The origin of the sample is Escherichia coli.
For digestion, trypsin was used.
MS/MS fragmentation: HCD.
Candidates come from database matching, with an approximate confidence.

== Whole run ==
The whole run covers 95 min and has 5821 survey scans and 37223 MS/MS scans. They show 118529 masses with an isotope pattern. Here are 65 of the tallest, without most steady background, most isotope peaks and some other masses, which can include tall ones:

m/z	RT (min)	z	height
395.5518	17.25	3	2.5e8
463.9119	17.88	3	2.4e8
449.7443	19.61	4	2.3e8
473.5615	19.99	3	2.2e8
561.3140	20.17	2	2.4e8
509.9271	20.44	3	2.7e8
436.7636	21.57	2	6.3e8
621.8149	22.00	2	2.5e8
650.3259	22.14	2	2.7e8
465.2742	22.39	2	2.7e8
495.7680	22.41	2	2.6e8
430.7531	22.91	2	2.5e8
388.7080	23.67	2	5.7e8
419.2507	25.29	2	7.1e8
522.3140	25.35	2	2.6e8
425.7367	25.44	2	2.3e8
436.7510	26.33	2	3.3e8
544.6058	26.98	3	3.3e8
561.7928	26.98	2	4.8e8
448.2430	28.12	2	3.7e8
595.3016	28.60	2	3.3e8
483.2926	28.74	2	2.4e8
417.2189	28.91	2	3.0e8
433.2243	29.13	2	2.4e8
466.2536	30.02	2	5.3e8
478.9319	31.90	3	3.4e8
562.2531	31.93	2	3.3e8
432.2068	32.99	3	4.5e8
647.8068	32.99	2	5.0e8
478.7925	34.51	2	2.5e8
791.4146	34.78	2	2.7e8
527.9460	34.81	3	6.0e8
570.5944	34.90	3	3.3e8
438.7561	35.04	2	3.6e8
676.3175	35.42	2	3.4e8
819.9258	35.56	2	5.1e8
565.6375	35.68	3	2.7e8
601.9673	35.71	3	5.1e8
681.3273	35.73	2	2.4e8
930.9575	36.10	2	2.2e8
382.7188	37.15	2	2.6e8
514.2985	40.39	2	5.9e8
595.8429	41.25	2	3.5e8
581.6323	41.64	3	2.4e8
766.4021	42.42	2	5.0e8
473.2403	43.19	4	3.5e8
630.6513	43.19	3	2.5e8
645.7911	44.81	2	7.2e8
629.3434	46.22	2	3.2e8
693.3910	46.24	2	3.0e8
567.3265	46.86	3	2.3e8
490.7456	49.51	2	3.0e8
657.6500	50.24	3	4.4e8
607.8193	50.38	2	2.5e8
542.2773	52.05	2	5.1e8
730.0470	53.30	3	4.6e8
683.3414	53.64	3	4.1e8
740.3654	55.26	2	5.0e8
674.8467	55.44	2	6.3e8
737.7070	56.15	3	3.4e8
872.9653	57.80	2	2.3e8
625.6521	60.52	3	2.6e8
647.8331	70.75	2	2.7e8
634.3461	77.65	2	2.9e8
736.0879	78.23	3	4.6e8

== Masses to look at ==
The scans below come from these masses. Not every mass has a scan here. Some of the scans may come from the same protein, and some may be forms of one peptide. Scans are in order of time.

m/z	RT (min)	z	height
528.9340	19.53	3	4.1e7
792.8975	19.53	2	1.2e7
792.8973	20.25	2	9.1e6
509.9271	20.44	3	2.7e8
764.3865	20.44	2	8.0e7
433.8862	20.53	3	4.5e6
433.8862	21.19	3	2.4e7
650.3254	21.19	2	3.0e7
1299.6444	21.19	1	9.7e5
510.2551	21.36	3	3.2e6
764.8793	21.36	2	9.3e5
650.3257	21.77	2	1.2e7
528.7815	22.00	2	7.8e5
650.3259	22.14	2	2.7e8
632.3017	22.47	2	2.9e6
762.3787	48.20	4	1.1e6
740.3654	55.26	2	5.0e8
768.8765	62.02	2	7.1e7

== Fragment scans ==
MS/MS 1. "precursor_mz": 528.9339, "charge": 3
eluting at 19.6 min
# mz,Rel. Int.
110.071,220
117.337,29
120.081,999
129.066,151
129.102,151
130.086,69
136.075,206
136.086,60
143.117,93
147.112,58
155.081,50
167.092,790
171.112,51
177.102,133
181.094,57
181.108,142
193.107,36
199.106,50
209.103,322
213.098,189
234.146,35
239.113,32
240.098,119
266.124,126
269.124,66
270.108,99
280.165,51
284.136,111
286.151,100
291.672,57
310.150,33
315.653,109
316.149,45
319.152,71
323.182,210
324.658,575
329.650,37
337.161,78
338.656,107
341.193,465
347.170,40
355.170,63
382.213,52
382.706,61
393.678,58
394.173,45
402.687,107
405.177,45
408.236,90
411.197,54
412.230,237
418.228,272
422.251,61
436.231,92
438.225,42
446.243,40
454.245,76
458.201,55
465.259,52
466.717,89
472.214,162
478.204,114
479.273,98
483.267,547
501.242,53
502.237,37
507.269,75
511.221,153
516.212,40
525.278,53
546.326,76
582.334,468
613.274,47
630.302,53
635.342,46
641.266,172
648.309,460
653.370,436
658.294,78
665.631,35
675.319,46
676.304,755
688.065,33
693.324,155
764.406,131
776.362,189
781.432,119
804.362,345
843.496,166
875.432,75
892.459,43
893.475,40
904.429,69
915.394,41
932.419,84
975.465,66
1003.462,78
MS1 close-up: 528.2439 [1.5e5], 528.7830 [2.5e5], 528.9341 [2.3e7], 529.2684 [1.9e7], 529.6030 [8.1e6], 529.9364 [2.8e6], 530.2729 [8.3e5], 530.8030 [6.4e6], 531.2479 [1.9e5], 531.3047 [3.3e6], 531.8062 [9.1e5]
Sequence: ERGEGFQQAVAAH[+57.0215]K
Confidence in the match: 0.90
Also possible: none close
Protein: Ribose import binding protein RbsB (rbsB, P02925)
Matched peaks:
* 120.081 = F immonium
* 676.304 = b(6)+
* 483.267 = y(4)+
* 582.334 = y(5)+
* 341.193 = y(2)+
* 648.309 = a(6)+
* 653.370 = y(6)+
* 804.362 = b(7)+
* 412.230 = y(3)+
* 110.071 = H immonium
* 323.182 = y(2)-H2O+
* 472.214 = b(4)+
* 511.221 = b(5)-H2O+
* 129.102 = y(1)-H2O+
* 764.406 = y(7)-NH3+
* 266.124 = internal AH[+57.0215]
* 781.432 = y(7)+
* 338.656 = b(6)++
* 402.687 = b(7)++
* 286.151 = b(2)+
* 143.117 = internal AV-CO
* 436.231 = internal VAAH[+57.0215]
* 466.717 = b(8)++
* 932.419 = b(8)+
* 337.161 = internal AAH[+57.0215]
* 1003.462 = b(9)+
* 658.294 = b(6)-H2O+
* 904.429 = a(8)+
* 130.086 = y(1)-NH3+
* 975.465 = a(9)+
* 269.124 = b(2)-NH3+
* 382.706 = y(7)-NH3++
* 147.112 = y(1)+
* 393.678 = b(7)-H2O++
* 291.672 = y(5)++
* 458.201 = b(8)-NH3++
* 465.259 = y(4)-H2O+
* 171.112 = internal AV
* 394.173 = b(7)-NH3++
* 892.459 = y(8)-NH3+
* 915.394 = b(8)-NH3+
* 502.237 = b(9)++
* 329.650 = b(6)-H2O++

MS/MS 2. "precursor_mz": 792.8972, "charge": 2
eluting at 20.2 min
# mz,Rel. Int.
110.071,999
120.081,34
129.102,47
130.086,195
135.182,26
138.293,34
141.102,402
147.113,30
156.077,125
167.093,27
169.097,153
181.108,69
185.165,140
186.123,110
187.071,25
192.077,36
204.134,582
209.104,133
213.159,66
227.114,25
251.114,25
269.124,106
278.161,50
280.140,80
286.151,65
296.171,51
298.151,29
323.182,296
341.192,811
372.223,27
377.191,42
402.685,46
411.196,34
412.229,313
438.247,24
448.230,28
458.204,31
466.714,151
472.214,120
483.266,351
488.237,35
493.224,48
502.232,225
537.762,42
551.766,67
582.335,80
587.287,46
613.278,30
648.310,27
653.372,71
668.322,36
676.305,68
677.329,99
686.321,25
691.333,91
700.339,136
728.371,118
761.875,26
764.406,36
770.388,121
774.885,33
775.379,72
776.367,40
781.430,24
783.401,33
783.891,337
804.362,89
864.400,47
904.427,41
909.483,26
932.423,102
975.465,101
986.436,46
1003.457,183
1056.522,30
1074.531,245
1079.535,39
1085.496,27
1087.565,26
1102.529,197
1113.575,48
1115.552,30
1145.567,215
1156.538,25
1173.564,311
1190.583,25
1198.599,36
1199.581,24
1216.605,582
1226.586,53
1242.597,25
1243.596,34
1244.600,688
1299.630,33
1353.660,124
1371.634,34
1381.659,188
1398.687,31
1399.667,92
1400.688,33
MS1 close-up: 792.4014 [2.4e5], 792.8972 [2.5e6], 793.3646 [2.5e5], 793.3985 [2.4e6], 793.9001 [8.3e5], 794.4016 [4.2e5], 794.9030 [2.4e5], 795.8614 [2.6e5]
Same neutral mass and time as scan 1, whose b(9)+, b(9)++, y(2)+, y(3)+, y(4)+, y(5)+, y(6)+ and y(7)+ recur. So this is probably the same peptide, though this scan can't settle it alone.
Sequence: unknown

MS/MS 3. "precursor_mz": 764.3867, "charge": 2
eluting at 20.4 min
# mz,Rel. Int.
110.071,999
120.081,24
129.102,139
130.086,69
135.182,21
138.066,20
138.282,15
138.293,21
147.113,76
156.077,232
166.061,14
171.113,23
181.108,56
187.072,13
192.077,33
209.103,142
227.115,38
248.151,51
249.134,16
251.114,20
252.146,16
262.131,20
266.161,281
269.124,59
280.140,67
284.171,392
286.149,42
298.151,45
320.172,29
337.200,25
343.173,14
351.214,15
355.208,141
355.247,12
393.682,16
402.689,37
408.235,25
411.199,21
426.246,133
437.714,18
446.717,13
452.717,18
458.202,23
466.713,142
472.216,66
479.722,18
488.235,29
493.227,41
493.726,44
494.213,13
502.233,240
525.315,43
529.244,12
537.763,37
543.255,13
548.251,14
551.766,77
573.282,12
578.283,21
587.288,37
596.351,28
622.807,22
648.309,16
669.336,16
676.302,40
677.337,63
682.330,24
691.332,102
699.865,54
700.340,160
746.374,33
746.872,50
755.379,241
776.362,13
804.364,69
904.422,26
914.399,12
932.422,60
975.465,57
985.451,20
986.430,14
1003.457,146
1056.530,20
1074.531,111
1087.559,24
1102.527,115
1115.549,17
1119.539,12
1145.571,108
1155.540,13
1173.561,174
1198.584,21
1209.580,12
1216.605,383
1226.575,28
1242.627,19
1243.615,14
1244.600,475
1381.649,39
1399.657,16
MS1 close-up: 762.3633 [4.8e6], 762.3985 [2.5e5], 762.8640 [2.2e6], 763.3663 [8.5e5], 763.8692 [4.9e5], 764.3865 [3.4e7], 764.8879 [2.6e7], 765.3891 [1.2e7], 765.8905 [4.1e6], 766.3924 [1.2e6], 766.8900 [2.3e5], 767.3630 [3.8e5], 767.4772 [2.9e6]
Against scan 1, this peptide measures about 57.02 Da lighter. Recurring here: that scan's b(6)+, b(7)+, b(7)++, b(8)+, b(8)++, b(9)+, b(9)++ and y(1)+. Shifted by that mass: scan 1's y(2)+ to 284.171, y(3)+ to 355.208, y(4)+ to 426.246, y(5)+ to 525.315, y(6)+ to 596.351.
Sequence: ERGEGFQQAVAAHK
Confidence in the match: 0.99
Also possible: none close
Protein: Ribose import binding protein RbsB (rbsB, P02925)
Matched peaks:
* 110.071 = H immonium
* 1244.600 = b(12)+
* 284.171 = y(2)+
* 1216.605 = a(12)+
* 266.161 = y(2)-H2O+
* 755.379 = precursor-H2O++
* 502.233 = b(9)++
* 1173.561 = b(11)+
* 1003.457 = b(9)+
* 466.713 = b(8)++
* 209.103 = internal AH
* 355.208 = y(3)+
* 129.102 = y(1)-H2O+
* 426.246 = y(4)+
* 1102.527 = b(10)+
* 1074.531 = a(10)+
* 1145.571 = a(11)+
* 691.332 = b(13)++
* 551.766 = b(10)++
* 147.113 = y(1)+
* 804.364 = b(7)+
* 130.086 = y(1)-NH3+
* 280.140 = internal AAH
* 472.216 = b(4)+
* 932.422 = b(8)+
* 269.124 = b(2)-NH3+
* 975.465 = a(9)+
* 181.108 = internal AH-CO
* 699.865 = y(13)++
* 493.726 = b(9)-NH3++
* 525.315 = y(5)+
* 286.149 = b(2)+
* 493.227 = b(9)-H2O++
* 676.302 = b(6)+
* 1381.649 = b(13)+
* 587.288 = b(11)++
* 402.689 = b(7)++
* 596.351 = y(6)+
* 1226.575 = b(12)-H2O+
* 904.422 = a(8)+
* 408.235 = y(4)-H2O+
* 337.200 = y(3)-H2O+
* 682.330 = b(13)-H2O++
* 120.081 = F immonium
* 458.202 = b(8)-NH3++
* 171.113 = internal AV
* 622.807 = b(12)++
* 578.283 = b(11)-H2O++
* 985.451 = b(9)-H2O+
* 1242.627 = y(12)+
* 393.682 = b(7)-H2O++
* 648.309 = a(6)+
* 343.173 = b(3)+
* 986.430 = b(9)-NH3+
* 187.072 = internal GE
* 543.255 = b(10)-NH3++
* 1155.540 = b(11)-H2O+
* 914.399 = b(8)-H2O+
* 529.244 = b(5)+

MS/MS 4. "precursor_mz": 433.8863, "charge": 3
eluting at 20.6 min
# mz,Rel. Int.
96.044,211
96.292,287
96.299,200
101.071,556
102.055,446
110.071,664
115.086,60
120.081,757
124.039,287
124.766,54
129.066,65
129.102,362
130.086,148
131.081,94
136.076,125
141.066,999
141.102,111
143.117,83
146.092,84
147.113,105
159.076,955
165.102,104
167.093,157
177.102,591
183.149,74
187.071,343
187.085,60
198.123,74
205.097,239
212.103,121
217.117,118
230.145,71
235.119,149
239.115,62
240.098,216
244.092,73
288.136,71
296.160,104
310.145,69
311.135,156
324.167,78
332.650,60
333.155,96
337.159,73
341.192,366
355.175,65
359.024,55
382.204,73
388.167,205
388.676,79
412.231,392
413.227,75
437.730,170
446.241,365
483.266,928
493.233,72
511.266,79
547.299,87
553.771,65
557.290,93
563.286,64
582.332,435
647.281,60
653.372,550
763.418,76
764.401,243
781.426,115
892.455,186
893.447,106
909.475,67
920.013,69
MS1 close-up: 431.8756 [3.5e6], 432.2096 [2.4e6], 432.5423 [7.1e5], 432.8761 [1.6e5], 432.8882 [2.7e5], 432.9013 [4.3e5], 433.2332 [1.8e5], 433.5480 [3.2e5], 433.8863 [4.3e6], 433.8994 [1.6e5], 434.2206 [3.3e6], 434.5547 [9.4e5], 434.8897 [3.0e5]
Against scan 1, this peptide measures about 285.14 Da lighter. Recurring here: scan 1's y(1)+, y(2)+, y(3)+, y(4)+, y(5)+, y(6)+ and y(7)+. Moved by the same mass: scan 1's b(4)+ to 187.071 (b(2)+ here), b(8)+ to 647.281 (b(6)+ here).
Sequence: GEGFQQAVAAH[+57.0215]K
Confidence in the match: 0.90
Also possible: none close
Protein: Ribose import binding protein RbsB (rbsB, P02925)
Matched peaks:
* 159.076 = a(2)+
* 483.266 = y(4)+
* 120.081 = F immonium
* 110.071 = H immonium
* 177.102 = internal GF-CO
* 101.071 = Q immonium
* 653.372 = y(6)+
* 102.055 = E immonium
* 582.332 = y(5)+
* 412.231 = y(3)+
* 341.192 = y(2)+
* 129.102 = y(1)-H2O+
* 187.071 = b(2)+
* 764.401 = y(7)-NH3+
* 205.097 = internal GF
* 892.455 = y(8)-NH3+
* 130.086 = y(1)-NH3+
* 781.426 = y(7)+
* 147.113 = y(1)+
* 333.155 = internal GFQ
* 557.290 = y(10)++
* 324.167 = y(2)-NH3+
* 244.092 = b(3)+
* 337.159 = internal AAH[+57.0215]
* 909.475 = y(8)+
* 647.281 = b(6)+

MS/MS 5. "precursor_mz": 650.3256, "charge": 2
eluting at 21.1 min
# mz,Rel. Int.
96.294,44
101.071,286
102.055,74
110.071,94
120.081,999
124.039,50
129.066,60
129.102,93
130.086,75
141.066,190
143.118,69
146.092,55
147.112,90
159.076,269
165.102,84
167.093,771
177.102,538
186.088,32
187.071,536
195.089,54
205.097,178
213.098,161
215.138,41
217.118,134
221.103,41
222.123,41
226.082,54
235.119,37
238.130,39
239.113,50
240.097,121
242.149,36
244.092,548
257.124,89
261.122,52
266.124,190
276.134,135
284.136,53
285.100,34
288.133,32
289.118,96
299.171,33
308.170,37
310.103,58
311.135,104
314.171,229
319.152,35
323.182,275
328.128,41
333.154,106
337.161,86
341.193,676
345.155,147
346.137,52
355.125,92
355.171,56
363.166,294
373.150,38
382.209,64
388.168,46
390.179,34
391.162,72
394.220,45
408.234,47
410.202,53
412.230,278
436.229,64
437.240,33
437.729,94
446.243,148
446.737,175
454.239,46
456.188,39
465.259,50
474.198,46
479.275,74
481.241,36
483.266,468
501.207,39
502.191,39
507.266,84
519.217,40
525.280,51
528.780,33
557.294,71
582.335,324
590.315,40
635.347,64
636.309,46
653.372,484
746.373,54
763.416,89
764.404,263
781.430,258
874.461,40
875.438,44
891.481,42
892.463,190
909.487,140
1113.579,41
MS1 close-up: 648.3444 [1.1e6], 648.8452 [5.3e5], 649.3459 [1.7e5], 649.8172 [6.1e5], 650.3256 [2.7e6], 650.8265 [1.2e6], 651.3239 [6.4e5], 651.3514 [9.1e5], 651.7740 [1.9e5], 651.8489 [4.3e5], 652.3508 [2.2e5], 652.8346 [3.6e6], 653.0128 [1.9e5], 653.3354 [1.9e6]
The same neutral mass as scan 4, in a different charge state. Recurring here: that scan's y(2)+, y(3)+, y(4)+, y(5)+, y(6)+, y(7)+, y(8)+ and y(10)++.
Sequence: GEGFQQAVAAH[+57.0215]K
Confidence in the match: 0.90
Also possible: none close
Protein: Ribose import binding protein RbsB (rbsB, P02925)
Matched peaks:
* 120.081 = F immonium
* 341.193 = y(2)+
* 244.092 = b(3)+
* 177.102 = internal GF-CO
* 187.071 = b(2)+
* 653.372 = y(6)+
* 483.266 = y(4)+
* 582.335 = y(5)+
* 363.166 = a(4)+
* 101.071 = Q immonium
* 412.230 = y(3)+
* 323.182 = y(2)-H2O+
* 159.076 = a(2)+
* 764.404 = y(7)-NH3+
* 781.430 = y(7)+
* 892.463 = y(8)-NH3+
* 266.124 = internal AH[+57.0215]
* 205.097 = internal GF
* 446.737 = y(8)-NH3++
* 909.487 = y(8)+
* 276.134 = internal FQ
* 333.154 = internal GFQ
* 110.071 = H immonium
* 129.102 = y(1)-H2O+
* 147.112 = y(1)+
* 257.124 = internal QQ
* 337.161 = internal AAH[+57.0215]
* 130.086 = y(1)-NH3+
* 102.055 = E immonium
* 391.162 = b(4)+
* 557.294 = y(10)++
* 436.229 = internal VAAH[+57.0215]
* 226.082 = b(3)-H2O+
* 465.259 = y(4)-H2O+
* 394.220 = y(3)-H2O+
* 1113.579 = y(10)+
* 519.217 = b(5)+
* 501.207 = b(5)-H2O+
* 238.130 = internal AH[+57.0215]-CO
* 502.191 = b(5)-NH3+
* 373.150 = b(4)-H2O+
* 242.149 = internal AVA
* 528.780 = y(9)++
* 299.171 = internal QAV

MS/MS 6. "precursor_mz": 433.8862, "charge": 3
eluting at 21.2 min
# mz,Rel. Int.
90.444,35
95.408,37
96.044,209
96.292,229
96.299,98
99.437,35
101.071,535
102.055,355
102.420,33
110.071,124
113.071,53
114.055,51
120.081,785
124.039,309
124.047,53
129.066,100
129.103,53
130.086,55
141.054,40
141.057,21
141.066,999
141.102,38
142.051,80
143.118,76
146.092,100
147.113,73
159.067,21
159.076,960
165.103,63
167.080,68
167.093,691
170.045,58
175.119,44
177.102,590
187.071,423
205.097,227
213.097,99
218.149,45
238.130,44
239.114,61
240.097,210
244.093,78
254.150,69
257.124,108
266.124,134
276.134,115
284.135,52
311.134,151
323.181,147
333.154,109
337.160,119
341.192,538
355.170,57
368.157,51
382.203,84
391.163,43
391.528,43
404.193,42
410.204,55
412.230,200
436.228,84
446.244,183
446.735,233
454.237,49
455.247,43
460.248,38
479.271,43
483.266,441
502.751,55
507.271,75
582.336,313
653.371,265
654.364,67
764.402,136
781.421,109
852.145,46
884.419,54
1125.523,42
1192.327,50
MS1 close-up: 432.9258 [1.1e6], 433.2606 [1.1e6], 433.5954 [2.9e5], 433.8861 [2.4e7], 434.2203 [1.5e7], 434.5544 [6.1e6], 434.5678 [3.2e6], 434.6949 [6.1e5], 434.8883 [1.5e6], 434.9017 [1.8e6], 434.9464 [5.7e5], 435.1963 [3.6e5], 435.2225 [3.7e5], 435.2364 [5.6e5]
The same neutral mass as scan 5, at another charge and at about the same time. Shared peaks include scan 5's b(4)+, y(1)+, y(2)+, y(3)+, y(4)+, y(5)+, y(6)+ and y(7)+.
Sequence: GEGFQQAVAAH[+57.0215]K
Confidence in the match: 0.90
Also possible: none close
Protein: Ribose import binding protein RbsB (rbsB, P02925)
Matched peaks:
* 159.076 = a(2)+
* 120.081 = F immonium
* 341.192 = y(2)+
* 101.071 = Q immonium
* 483.266 = y(4)+
* 187.071 = b(2)+
* 102.055 = E immonium
* 582.336 = y(5)+
* 653.371 = y(6)+
* 446.735 = y(8)-NH3++
* 412.230 = y(3)+
* 323.181 = y(2)-H2O+
* 764.402 = y(7)-NH3+
* 110.071 = H immonium
* 337.160 = internal AAH[+57.0215]
* 781.421 = y(7)+
* 333.154 = internal GFQ
* 436.228 = internal VAAH[+57.0215]
* 244.093 = b(3)+
* 147.113 = y(1)+
* 130.086 = y(1)-NH3+
* 129.103 = y(1)-H2O+
* 391.163 = b(4)+
* 455.247 = y(8)++
* 404.193 = internal FQQ

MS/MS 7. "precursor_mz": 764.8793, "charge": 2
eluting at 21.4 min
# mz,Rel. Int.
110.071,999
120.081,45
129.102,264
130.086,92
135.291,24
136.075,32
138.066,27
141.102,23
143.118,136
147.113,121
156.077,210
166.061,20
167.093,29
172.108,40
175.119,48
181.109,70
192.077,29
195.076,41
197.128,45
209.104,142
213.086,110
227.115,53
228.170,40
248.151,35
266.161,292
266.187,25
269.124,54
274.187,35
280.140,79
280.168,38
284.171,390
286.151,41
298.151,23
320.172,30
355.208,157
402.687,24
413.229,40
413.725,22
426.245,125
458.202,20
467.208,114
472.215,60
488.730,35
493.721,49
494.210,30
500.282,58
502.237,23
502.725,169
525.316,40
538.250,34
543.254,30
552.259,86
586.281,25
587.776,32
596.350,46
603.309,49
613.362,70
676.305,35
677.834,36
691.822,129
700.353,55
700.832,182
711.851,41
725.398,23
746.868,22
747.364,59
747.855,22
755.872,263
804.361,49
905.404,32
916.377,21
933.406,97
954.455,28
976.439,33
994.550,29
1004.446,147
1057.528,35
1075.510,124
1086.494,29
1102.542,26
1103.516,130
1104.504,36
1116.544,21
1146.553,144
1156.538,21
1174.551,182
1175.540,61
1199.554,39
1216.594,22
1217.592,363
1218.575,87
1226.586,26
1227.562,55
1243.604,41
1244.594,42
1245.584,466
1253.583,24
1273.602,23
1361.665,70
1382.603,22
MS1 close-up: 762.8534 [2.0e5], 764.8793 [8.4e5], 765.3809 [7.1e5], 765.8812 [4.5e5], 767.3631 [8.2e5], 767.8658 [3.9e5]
Compared with scan 3, this peptide measures about 0.99 Da heavier. Shared peaks include scan 3's b(7)+, b(7)++, y(1)+, y(2)+, y(3)+, y(4)+, y(5)+ and y(6)+. Moved by the same mass, divided by the ion's charge: scan 3's b(8)+ to 933.406, b(8)++ to 467.208, b(9)+ to 1004.446, b(9)++ to 502.725, b(10)+ to 1103.516.
Sequence: ERGEGFQQ[+0.9840]AVAAHK
Confidence in the match: 0.99
Also possible: none close
Protein: Ribose import binding protein RbsB (rbsB, P02925)
Matched peaks:
* 110.071 = H immonium
* 1245.584 = b(12)+
* 284.171 = y(2)+
* 1217.592 = a(12)+
* 266.161 = y(2)-H2O+
* 129.102 = y(1)-H2O+
* 755.872 = precursor-H2O++
* 1174.551 = b(11)+
* 502.725 = b(9)++
* 355.208 = y(3)+
* 1004.446 = b(9)+
* 1146.553 = a(11)+
* 209.104 = internal AH
* 1103.516 = b(10)+
* 691.822 = b(13)++
* 426.245 = y(4)+
* 1075.510 = a(10)+
* 147.113 = y(1)+
* 467.208 = b(8)++
* 933.406 = b(8)+
* 130.086 = y(1)-NH3+
* 552.259 = b(10)++
* 280.140 = internal AAH
* 181.109 = internal AH-CO
* 472.215 = b(4)+
* 700.353 = y(13)++
* 1227.562 = b(12)-H2O+
* 269.124 = b(2)-NH3+
* 493.721 = b(9)-H2O++
* 804.361 = b(7)+
* 596.350 = y(6)+
* 120.081 = F immonium
* 1243.604 = y(12)+
* 286.151 = b(2)+
* 525.316 = y(5)+
* 676.305 = b(6)+
* 1057.528 = y(10)+
* 587.776 = b(11)++
* 543.254 = b(10)-H2O++
* 494.210 = b(9)-NH3++
* 1086.494 = b(10)-NH3+
* 1226.586 = y(12)-NH3+
* 402.687 = b(7)++
* 725.398 = y(7)+
* 916.377 = b(8)-NH3+
* 1156.538 = b(11)-H2O+
* 458.202 = b(8)-H2O++

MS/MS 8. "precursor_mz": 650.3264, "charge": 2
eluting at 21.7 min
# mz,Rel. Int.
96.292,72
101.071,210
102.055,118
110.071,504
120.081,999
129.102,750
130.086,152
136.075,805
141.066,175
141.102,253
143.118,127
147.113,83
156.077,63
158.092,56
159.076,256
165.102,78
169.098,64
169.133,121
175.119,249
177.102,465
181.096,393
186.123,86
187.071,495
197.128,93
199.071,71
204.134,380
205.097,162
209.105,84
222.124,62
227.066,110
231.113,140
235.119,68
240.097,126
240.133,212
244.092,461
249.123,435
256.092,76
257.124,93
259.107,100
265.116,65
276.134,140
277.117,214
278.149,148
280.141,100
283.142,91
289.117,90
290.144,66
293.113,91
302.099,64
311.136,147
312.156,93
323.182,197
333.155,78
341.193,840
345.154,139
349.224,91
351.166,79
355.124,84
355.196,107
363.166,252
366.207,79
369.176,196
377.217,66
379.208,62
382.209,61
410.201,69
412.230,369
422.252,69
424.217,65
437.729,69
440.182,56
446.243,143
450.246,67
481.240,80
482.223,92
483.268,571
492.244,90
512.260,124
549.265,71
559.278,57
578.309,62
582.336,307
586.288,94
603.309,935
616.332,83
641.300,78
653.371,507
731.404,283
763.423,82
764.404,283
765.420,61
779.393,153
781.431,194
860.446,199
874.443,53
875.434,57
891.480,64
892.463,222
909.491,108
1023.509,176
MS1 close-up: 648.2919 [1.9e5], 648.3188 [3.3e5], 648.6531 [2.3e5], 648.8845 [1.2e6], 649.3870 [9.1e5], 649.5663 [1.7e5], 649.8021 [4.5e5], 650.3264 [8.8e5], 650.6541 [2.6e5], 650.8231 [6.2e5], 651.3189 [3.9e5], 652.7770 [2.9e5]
Same neutral mass as scan 4, in a different charge state. The peaks in common include that scan's y(1)+, y(2)+, y(3)+, y(4)+, y(5)+, y(6)+, y(7)+ and y(8)+.
Sequence: GEGFQQAVAAH[+57.0215]K
Confidence in the match: 0.75
Also possible: none close
Protein: Ribose import binding protein RbsB (rbsB, P02925), if the peptide is right
Matched peaks:
* 120.081 = F immonium
* 341.193 = y(2)+
* 129.102 = y(1)-H2O+
* 483.268 = y(4)+
* 653.371 = y(6)+
* 110.071 = H immonium
* 187.071 = b(2)+
* 244.092 = b(3)+
* 412.230 = y(3)+
* 582.336 = y(5)+
* 764.404 = y(7)-NH3+
* 159.076 = a(2)+
* 892.463 = y(8)-NH3+
* 101.071 = Q immonium
* 323.182 = y(2)-H2O+
* 781.431 = y(7)+
* 130.086 = y(1)-NH3+
* 102.055 = E immonium
* 909.491 = y(8)+
* 147.113 = y(1)+
* 333.155 = internal GFQ

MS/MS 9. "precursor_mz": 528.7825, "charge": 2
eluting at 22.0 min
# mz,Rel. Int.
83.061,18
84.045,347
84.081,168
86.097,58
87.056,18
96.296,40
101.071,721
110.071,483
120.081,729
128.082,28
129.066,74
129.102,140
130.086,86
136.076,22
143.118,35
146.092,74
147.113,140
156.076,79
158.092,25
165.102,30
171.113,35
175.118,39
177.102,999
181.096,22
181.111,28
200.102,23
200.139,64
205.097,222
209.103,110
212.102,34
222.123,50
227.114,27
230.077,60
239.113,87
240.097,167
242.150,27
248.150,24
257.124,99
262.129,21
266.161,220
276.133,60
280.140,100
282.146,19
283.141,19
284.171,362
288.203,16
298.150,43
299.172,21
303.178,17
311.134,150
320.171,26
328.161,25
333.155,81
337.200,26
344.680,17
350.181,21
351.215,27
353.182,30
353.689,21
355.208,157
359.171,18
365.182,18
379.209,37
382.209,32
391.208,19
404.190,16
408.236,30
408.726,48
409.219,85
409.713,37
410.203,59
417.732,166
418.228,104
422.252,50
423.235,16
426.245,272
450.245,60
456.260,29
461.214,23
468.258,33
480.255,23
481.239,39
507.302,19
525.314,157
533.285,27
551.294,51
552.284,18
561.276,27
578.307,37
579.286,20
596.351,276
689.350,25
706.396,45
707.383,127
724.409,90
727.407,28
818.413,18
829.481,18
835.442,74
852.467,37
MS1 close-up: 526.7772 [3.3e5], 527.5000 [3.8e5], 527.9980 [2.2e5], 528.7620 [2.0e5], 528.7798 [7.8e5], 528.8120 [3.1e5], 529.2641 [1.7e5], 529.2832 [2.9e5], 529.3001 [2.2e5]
Relative to scan 3, the neutral mass is about 471.21 Da lighter. Shared peaks include scan 3's y(1)+, y(2)+, y(3)+, y(4)+, y(5)+ and y(6)+. Shifted by that mass: scan 3's b(6)+ to 205.097 (b(2)+ here), b(7)+ to 333.155 (b(3)+ here), b(8)+ to 461.214 (b(4)+ here).
Sequence: GFQQAVAAHK
Confidence in the match: 0.99
Also possible: none close
Protein: Ribose import binding protein RbsB (rbsB, P02925)
Matched peaks:
* 177.102 = a(2)+
* 120.081 = F immonium
* 101.071 = Q immonium
* 110.071 = H immonium
* 284.171 = y(2)+
* 84.045 = Q-NH3 immonium
* 596.351 = y(6)+
* 426.245 = y(4)+
* 205.097 = b(2)+
* 266.161 = y(2)-H2O+
* 84.081 = K-NH3 immonium
* 525.314 = y(5)+
* 355.208 = y(3)+
* 129.102 = y(1)-H2O+
* 147.113 = y(1)+
* 707.383 = y(7)-NH3+
* 209.103 = internal AH
* 418.228 = y(8)-NH3++
* 280.140 = internal AAH
* 257.124 = internal QQ
* 724.409 = y(7)+
* 130.086 = y(1)-NH3+
* 409.219 = y(4)-NH3+
* 333.155 = b(3)+
* 835.442 = y(8)-NH3+
* 276.133 = internal FQ
* 852.467 = y(8)+
* 379.209 = internal VAAH
* 171.113 = internal AV
* 143.118 = internal AV-CO
* 408.236 = y(4)-H2O+
* 242.150 = internal AVA
* 337.200 = y(3)-H2O+
* 328.161 = internal QQA
* 200.102 = internal QA
* 461.214 = b(4)+
* 299.172 = internal QAV
* 404.190 = internal FQQ

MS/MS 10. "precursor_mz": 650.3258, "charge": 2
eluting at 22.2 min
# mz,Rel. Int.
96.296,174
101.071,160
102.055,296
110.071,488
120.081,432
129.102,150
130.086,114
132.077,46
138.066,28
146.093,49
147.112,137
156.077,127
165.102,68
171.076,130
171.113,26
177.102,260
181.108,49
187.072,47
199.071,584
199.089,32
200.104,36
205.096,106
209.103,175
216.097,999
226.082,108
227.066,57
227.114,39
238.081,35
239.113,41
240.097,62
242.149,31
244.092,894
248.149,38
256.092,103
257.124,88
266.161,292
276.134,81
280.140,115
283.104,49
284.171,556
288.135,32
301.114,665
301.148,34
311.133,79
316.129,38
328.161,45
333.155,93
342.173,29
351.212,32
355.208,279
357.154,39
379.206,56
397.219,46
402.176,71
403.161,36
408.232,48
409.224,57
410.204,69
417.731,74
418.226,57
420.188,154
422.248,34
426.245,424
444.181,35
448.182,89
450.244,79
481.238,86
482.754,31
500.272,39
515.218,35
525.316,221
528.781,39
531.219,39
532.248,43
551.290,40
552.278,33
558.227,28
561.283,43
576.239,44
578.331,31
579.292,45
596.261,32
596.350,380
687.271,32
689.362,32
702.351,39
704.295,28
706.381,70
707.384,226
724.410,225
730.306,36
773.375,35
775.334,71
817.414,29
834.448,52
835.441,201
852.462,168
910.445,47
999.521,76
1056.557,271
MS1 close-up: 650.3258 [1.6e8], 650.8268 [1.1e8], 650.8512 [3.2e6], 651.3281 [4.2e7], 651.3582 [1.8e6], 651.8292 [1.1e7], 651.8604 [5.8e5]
Against scan 3, the neutral mass is about 228.12 Da lighter. Recurring here: that scan's y(1)+, y(2)+, y(3)+, y(4)+, y(5)+ and y(6)+. Shifted by that mass: scan 3's b(4)+ to 244.092 (b(2)+ here), b(5)+ to 301.114 (b(3)+ here), b(6)+ to 448.182 (b(4)+ here), b(7)+ to 576.239 (b(5)+ here), b(8)+ to 704.295 (b(6)+ here).
Sequence: [+57.0215]-GEGFQQAVAAHK
Confidence in the match: 0.60
Also possible: GE[+57.0215]GFQQAVAAHK (0.10)
The doubt is over which residue is modified.
Protein: Ribose import binding protein RbsB (rbsB, P02925), if the peptide is right
Matched peaks (best match):
* 216.097 = a(2)+
* 244.092 = b(2)+
* 301.114 = b(3)+
* 284.171 = y(2)+
* 110.071 = H immonium
* 120.081 = F immonium
* 426.245 = y(4)+
* 596.350 = y(6)+
* 102.055 = E immonium
* 266.161 = y(2)-H2O+
* 355.208 = y(3)+
* 1056.557 = y(10)+
* 177.102 = internal GF-CO
* 707.384 = y(7)-NH3+
* 724.410 = y(7)+
* 525.316 = y(5)+
* 835.441 = y(8)-NH3+
* 209.103 = internal AH
* 852.462 = y(8)+
* 101.071 = Q immonium
* 420.188 = a(4)+
* 129.102 = y(1)-H2O+
* 147.112 = y(1)+
* 280.140 = internal AAH
* 130.086 = y(1)-NH3+
* 226.082 = b(2)-H2O+
* 205.096 = internal GF
* 333.155 = internal GFQ
* 448.182 = b(4)+
* 257.124 = internal QQ
* 276.134 = internal FQ
* 775.334 = b(7)+
* 418.226 = y(8)-NH3++
* 379.206 = internal VAAH
* 283.104 = b(3)-H2O+
* 181.108 = internal AH-CO
* 408.232 = y(4)-H2O+
* 187.072 = internal EG
* 328.161 = internal QQA
* 576.239 = b(5)+
* 500.272 = y(9)++
* 528.781 = y(10)++
* 200.104 = internal QA
* 687.271 = b(6)-NH3+
* 242.149 = internal AVA
* 558.227 = b(5)-H2O+
* 704.295 = b(6)+
* 171.113 = internal AV

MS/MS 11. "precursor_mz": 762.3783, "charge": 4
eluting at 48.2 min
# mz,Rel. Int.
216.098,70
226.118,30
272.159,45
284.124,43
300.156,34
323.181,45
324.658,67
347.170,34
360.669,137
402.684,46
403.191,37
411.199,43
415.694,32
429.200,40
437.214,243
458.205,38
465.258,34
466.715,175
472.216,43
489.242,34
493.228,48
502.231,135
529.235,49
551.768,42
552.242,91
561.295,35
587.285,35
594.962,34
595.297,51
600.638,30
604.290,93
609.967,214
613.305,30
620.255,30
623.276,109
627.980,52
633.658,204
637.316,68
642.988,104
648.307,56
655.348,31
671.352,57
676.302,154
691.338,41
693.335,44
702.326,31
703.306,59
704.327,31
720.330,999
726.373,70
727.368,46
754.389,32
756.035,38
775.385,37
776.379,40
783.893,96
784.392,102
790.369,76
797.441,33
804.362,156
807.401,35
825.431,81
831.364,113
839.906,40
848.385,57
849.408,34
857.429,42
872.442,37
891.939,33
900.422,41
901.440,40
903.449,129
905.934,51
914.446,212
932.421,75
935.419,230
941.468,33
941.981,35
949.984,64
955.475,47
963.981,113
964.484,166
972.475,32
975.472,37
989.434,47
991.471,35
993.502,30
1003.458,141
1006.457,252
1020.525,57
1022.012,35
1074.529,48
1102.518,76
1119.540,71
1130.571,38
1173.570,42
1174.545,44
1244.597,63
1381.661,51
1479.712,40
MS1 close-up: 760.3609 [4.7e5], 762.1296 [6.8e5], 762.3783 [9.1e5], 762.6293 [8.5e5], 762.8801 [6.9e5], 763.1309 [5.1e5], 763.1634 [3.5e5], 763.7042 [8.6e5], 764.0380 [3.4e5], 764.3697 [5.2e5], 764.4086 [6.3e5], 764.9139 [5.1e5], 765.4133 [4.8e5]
Relative to scan 1, this peptide measures about 1461.70 Da heavier. Shared peaks include scan 1's b(4)+, b(6)+, b(7)+, b(7)++, b(8)+, b(8)++, b(9)+ and b(9)++.
Sequence: ERGEGFQQAVAAHK[+58.0055]FNVLASQPADFDR
Confidence in the match: 0.75
Also possible: none close
Protein: Ribose import binding protein RbsB (rbsB, P02925), if the peptide is right
Matched peaks:
* 720.330 = y(6)+
* 1006.457 = y(9)+
* 437.214 = y(3)+
* 935.419 = y(8)+
* 466.715 = b(8)++
* 964.484 = b(17)++
* 804.362 = b(7)+
* 676.302 = b(6)+
* 1003.458 = b(9)+
* 360.669 = y(6)++
* 502.231 = b(9)++
* 963.981 = y(17)-H2O++
* 831.364 = y(7)-NH3+
* 623.276 = y(5)+
* 784.392 = b(14)++
* 552.242 = y(4)+
* 1102.518 = b(10)+
* 932.421 = b(8)+
* 1119.540 = y(10)+
* 216.098 = internal SQ
* 1244.597 = b(12)+
* 703.306 = y(6)-NH3+
* 848.385 = y(7)+
* 648.307 = a(6)+
* 1381.661 = b(13)+
* 905.934 = b(16)-H2O++
* 529.235 = b(5)+
* 493.228 = b(9)-H2O++
* 1074.529 = a(10)+
* 989.434 = y(9)-NH3+
* 955.475 = b(17)-H2O++
* 402.684 = b(7)++
* 272.159 = internal LAS
* 284.124 = internal PAD
* 472.216 = b(4)+
* 551.768 = b(10)++
* 1173.570 = b(11)+
* 691.338 = b(13)++
* 1479.712 = y(13)+
* 776.379 = b(21)+++
* 458.205 = b(8)-NH3++
* 775.385 = b(14)-H2O++
* 587.285 = b(11)++
* 849.408 = b(15)-NH3++
* 415.694 = y(7)-H2O++
* 702.326 = y(6)-H2O+
* 226.118 = internal QP

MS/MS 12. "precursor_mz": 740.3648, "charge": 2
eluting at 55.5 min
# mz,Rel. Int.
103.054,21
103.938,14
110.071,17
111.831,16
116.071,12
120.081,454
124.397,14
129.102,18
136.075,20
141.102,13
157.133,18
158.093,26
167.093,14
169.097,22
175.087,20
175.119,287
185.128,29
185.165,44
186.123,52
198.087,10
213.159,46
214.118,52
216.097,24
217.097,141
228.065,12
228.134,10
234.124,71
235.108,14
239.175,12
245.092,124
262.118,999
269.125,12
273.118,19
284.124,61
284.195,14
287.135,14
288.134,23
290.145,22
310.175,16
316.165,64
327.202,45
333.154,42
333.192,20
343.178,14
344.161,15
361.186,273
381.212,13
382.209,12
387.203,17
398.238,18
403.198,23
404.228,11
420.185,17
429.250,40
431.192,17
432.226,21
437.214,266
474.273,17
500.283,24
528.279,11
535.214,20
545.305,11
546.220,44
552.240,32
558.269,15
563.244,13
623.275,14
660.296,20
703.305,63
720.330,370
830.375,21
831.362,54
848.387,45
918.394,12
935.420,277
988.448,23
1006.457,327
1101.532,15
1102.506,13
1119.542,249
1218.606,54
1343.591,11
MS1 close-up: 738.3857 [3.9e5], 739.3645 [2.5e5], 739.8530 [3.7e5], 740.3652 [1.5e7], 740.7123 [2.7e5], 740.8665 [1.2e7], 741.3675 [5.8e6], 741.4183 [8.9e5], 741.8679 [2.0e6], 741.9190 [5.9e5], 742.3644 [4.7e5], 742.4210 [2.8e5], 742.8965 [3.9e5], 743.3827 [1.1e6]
Sequence: FNVLASQPADFDR
Confidence in the match: 0.99
Also possible: none close
Protein: Ribose import binding protein RbsB (rbsB, P02925)
Matched peaks:
* 262.118 = b(2)+
* 120.081 = F immonium
* 720.330 = y(6)+
* 1006.457 = y(9)+
* 175.119 = y(1)+
* 935.420 = y(8)+
* 361.186 = b(3)+
* 437.214 = y(3)+
* 1119.542 = y(10)+
* 245.092 = b(2)-NH3+
* 234.124 = a(2)+
* 703.305 = y(6)-NH3+
* 284.124 = internal PAD
* 1218.606 = y(11)+
* 831.362 = y(7)-NH3+
* 214.118 = internal NV
* 186.123 = internal NV-CO
* 213.159 = internal VL
* 327.202 = internal NVL
* 848.387 = y(7)+
* 185.165 = internal VL-CO
* 546.220 = internal PADFD
* 552.240 = y(4)+
* 185.128 = internal LA
* 158.093 = y(1)-NH3+
* 216.097 = internal SQ
* 988.448 = y(9)-H2O+
* 290.145 = y(2)+
* 169.097 = internal PA
* 830.375 = y(7)-H2O+
* 535.214 = y(4)-NH3+
* 333.192 = a(3)+
* 273.118 = y(2)-NH3+
* 157.133 = internal LA-CO
* 398.238 = internal NVLA
* 474.273 = b(4)+
* 420.185 = y(3)-NH3+
* 431.192 = internal PADF
* 344.161 = b(3)-NH3+
* 1101.532 = y(10)-H2O+
* 623.275 = y(5)+
* 287.135 = internal ASQ
* 284.195 = internal VLA
* 343.178 = b(3)-H2O+
* 1102.506 = y(10)-NH3+
* 141.102 = internal PA-CO
* 918.394 = y(8)-NH3+
* 269.125 = internal ASQ-H2O
* 528.279 = b(5)-NH3+
* 545.305 = b(5)+
* 198.087 = internal SQ-H2O

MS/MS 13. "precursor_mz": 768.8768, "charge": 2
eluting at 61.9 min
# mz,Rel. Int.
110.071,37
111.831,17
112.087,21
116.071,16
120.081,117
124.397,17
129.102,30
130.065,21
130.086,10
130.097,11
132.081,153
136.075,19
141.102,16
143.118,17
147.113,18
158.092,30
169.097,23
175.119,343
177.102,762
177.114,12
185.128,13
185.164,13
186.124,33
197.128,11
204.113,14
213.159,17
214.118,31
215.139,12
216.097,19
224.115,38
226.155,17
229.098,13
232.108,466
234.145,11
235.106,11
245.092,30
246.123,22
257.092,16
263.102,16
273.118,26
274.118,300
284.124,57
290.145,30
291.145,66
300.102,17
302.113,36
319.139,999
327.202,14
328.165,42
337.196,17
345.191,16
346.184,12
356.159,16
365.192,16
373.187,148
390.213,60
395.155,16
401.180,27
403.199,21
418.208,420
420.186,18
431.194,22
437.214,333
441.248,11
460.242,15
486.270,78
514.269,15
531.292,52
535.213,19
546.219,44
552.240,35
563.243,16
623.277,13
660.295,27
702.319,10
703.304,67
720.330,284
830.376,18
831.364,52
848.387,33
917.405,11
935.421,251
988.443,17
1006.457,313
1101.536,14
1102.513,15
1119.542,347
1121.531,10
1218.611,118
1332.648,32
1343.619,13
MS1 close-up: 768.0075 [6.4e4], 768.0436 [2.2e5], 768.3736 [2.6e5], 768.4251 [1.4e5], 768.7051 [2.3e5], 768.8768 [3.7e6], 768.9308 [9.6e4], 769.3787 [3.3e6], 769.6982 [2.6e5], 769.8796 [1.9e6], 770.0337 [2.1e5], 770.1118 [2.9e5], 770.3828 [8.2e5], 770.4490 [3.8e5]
Compared with scan 12, this peptide measures about 57.02 Da heavier. Recurring here: that scan's y(4)+, y(5)+, y(6)+, y(7)+, y(8)+, y(9)+, y(10)+ and y(11)+. Shifted by that mass: scan 12's b(2)+ to 319.139, b(3)+ to 418.208, b(4)+ to 531.292.
Sequence: [+57.0215]-FNVLASQPADFDR
Confidence in the match: 0.90
Also possible: none close
Protein: Ribose import binding protein RbsB (rbsB, P02925)
Matched peaks:
* 319.139 = b(2)+
* 177.102 = a(1)+
* 418.208 = b(3)+
* 1119.542 = y(10)+
* 175.119 = y(1)+
* 437.214 = y(3)+
* 1006.457 = y(9)+
* 720.330 = y(6)+
* 935.421 = y(8)+
* 1218.611 = y(11)+
* 120.081 = F immonium
* 703.304 = y(6)-NH3+
* 291.145 = a(2)+
* 390.213 = a(3)+
* 284.124 = internal PAD
* 831.364 = y(7)-NH3+
* 531.292 = b(4)+
* 546.219 = internal PADFD
* 302.113 = b(2)-NH3+
* 552.240 = y(4)+
* 186.124 = internal NV-CO
* 848.387 = y(7)+
* 1332.648 = y(12)+
* 214.118 = internal NV
* 290.145 = y(2)+
* 158.092 = y(1)-NH3+
* 401.180 = b(3)-NH3+
* 273.118 = y(2)-NH3+
* 169.097 = internal PA
* 431.194 = internal PADF
* 112.087 = R-NH3 immonium
* 216.097 = internal SQ
* 535.213 = y(4)-NH3+
* 420.186 = y(3)-NH3+
* 830.376 = y(7)-H2O+
* 213.159 = internal VL
* 988.443 = y(9)-H2O+
* 141.102 = internal PA-CO
* 263.102 = internal DF
* 514.269 = b(4)-NH3+
* 1102.513 = y(10)-NH3+
* 1101.536 = y(10)-H2O+
* 327.202 = internal NVL
* 185.164 = internal VL-CO
* 185.128 = internal LA
* 623.277 = y(5)+
* 917.405 = y(8)-H2O+
* 235.106 = internal DF-CO
* 702.319 = y(6)-H2O+

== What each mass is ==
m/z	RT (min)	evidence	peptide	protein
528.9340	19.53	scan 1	ERGEGFQQAVAAH[+57.0215]K	rbsB
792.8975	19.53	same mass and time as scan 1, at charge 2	ERGEGFQQAVAAH[+57.0215]K	rbsB
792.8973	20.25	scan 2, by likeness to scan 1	ERGEGFQQAVAAH[+57.0215]K	rbsB
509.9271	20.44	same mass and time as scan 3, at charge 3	ERGEGFQQAVAAHK	rbsB
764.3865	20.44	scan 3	ERGEGFQQAVAAHK	rbsB
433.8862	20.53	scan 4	GEGFQQAVAAH[+57.0215]K	rbsB
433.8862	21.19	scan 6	GEGFQQAVAAH[+57.0215]K	rbsB
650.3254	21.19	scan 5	GEGFQQAVAAH[+57.0215]K	rbsB
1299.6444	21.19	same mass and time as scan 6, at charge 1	GEGFQQAVAAH[+57.0215]K	rbsB
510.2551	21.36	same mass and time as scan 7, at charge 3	ERGEGFQQ[+0.9840]AVAAHK	rbsB
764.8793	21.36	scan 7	ERGEGFQQ[+0.9840]AVAAHK	rbsB
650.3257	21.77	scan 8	GEGFQQAVAAH[+57.0215]K (uncertain)	rbsB, if the peptide is right
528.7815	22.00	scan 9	GFQQAVAAHK	rbsB
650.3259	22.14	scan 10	[+57.0215]-GEGFQQAVAAHK (uncertain)	rbsB, if the peptide is right
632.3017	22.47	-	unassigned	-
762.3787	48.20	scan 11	ERGEGFQQAVAAHK[+58.0055]FNVLASQPADFDR (uncertain)	rbsB, if the peptide is right
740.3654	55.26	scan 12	FNVLASQPADFDR	rbsB
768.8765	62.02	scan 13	[+57.0215]-FNVLASQPADFDR	rbsB

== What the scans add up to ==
- Scans 1, 3, 4, 5, 6, 7, 9, 12 and 13: 4 peptides of Ribose import binding protein RbsB (rbsB, P02925). These scans cover residues 165-191 of its 296 residues. Scans 8, 10 and 11 may belong here too.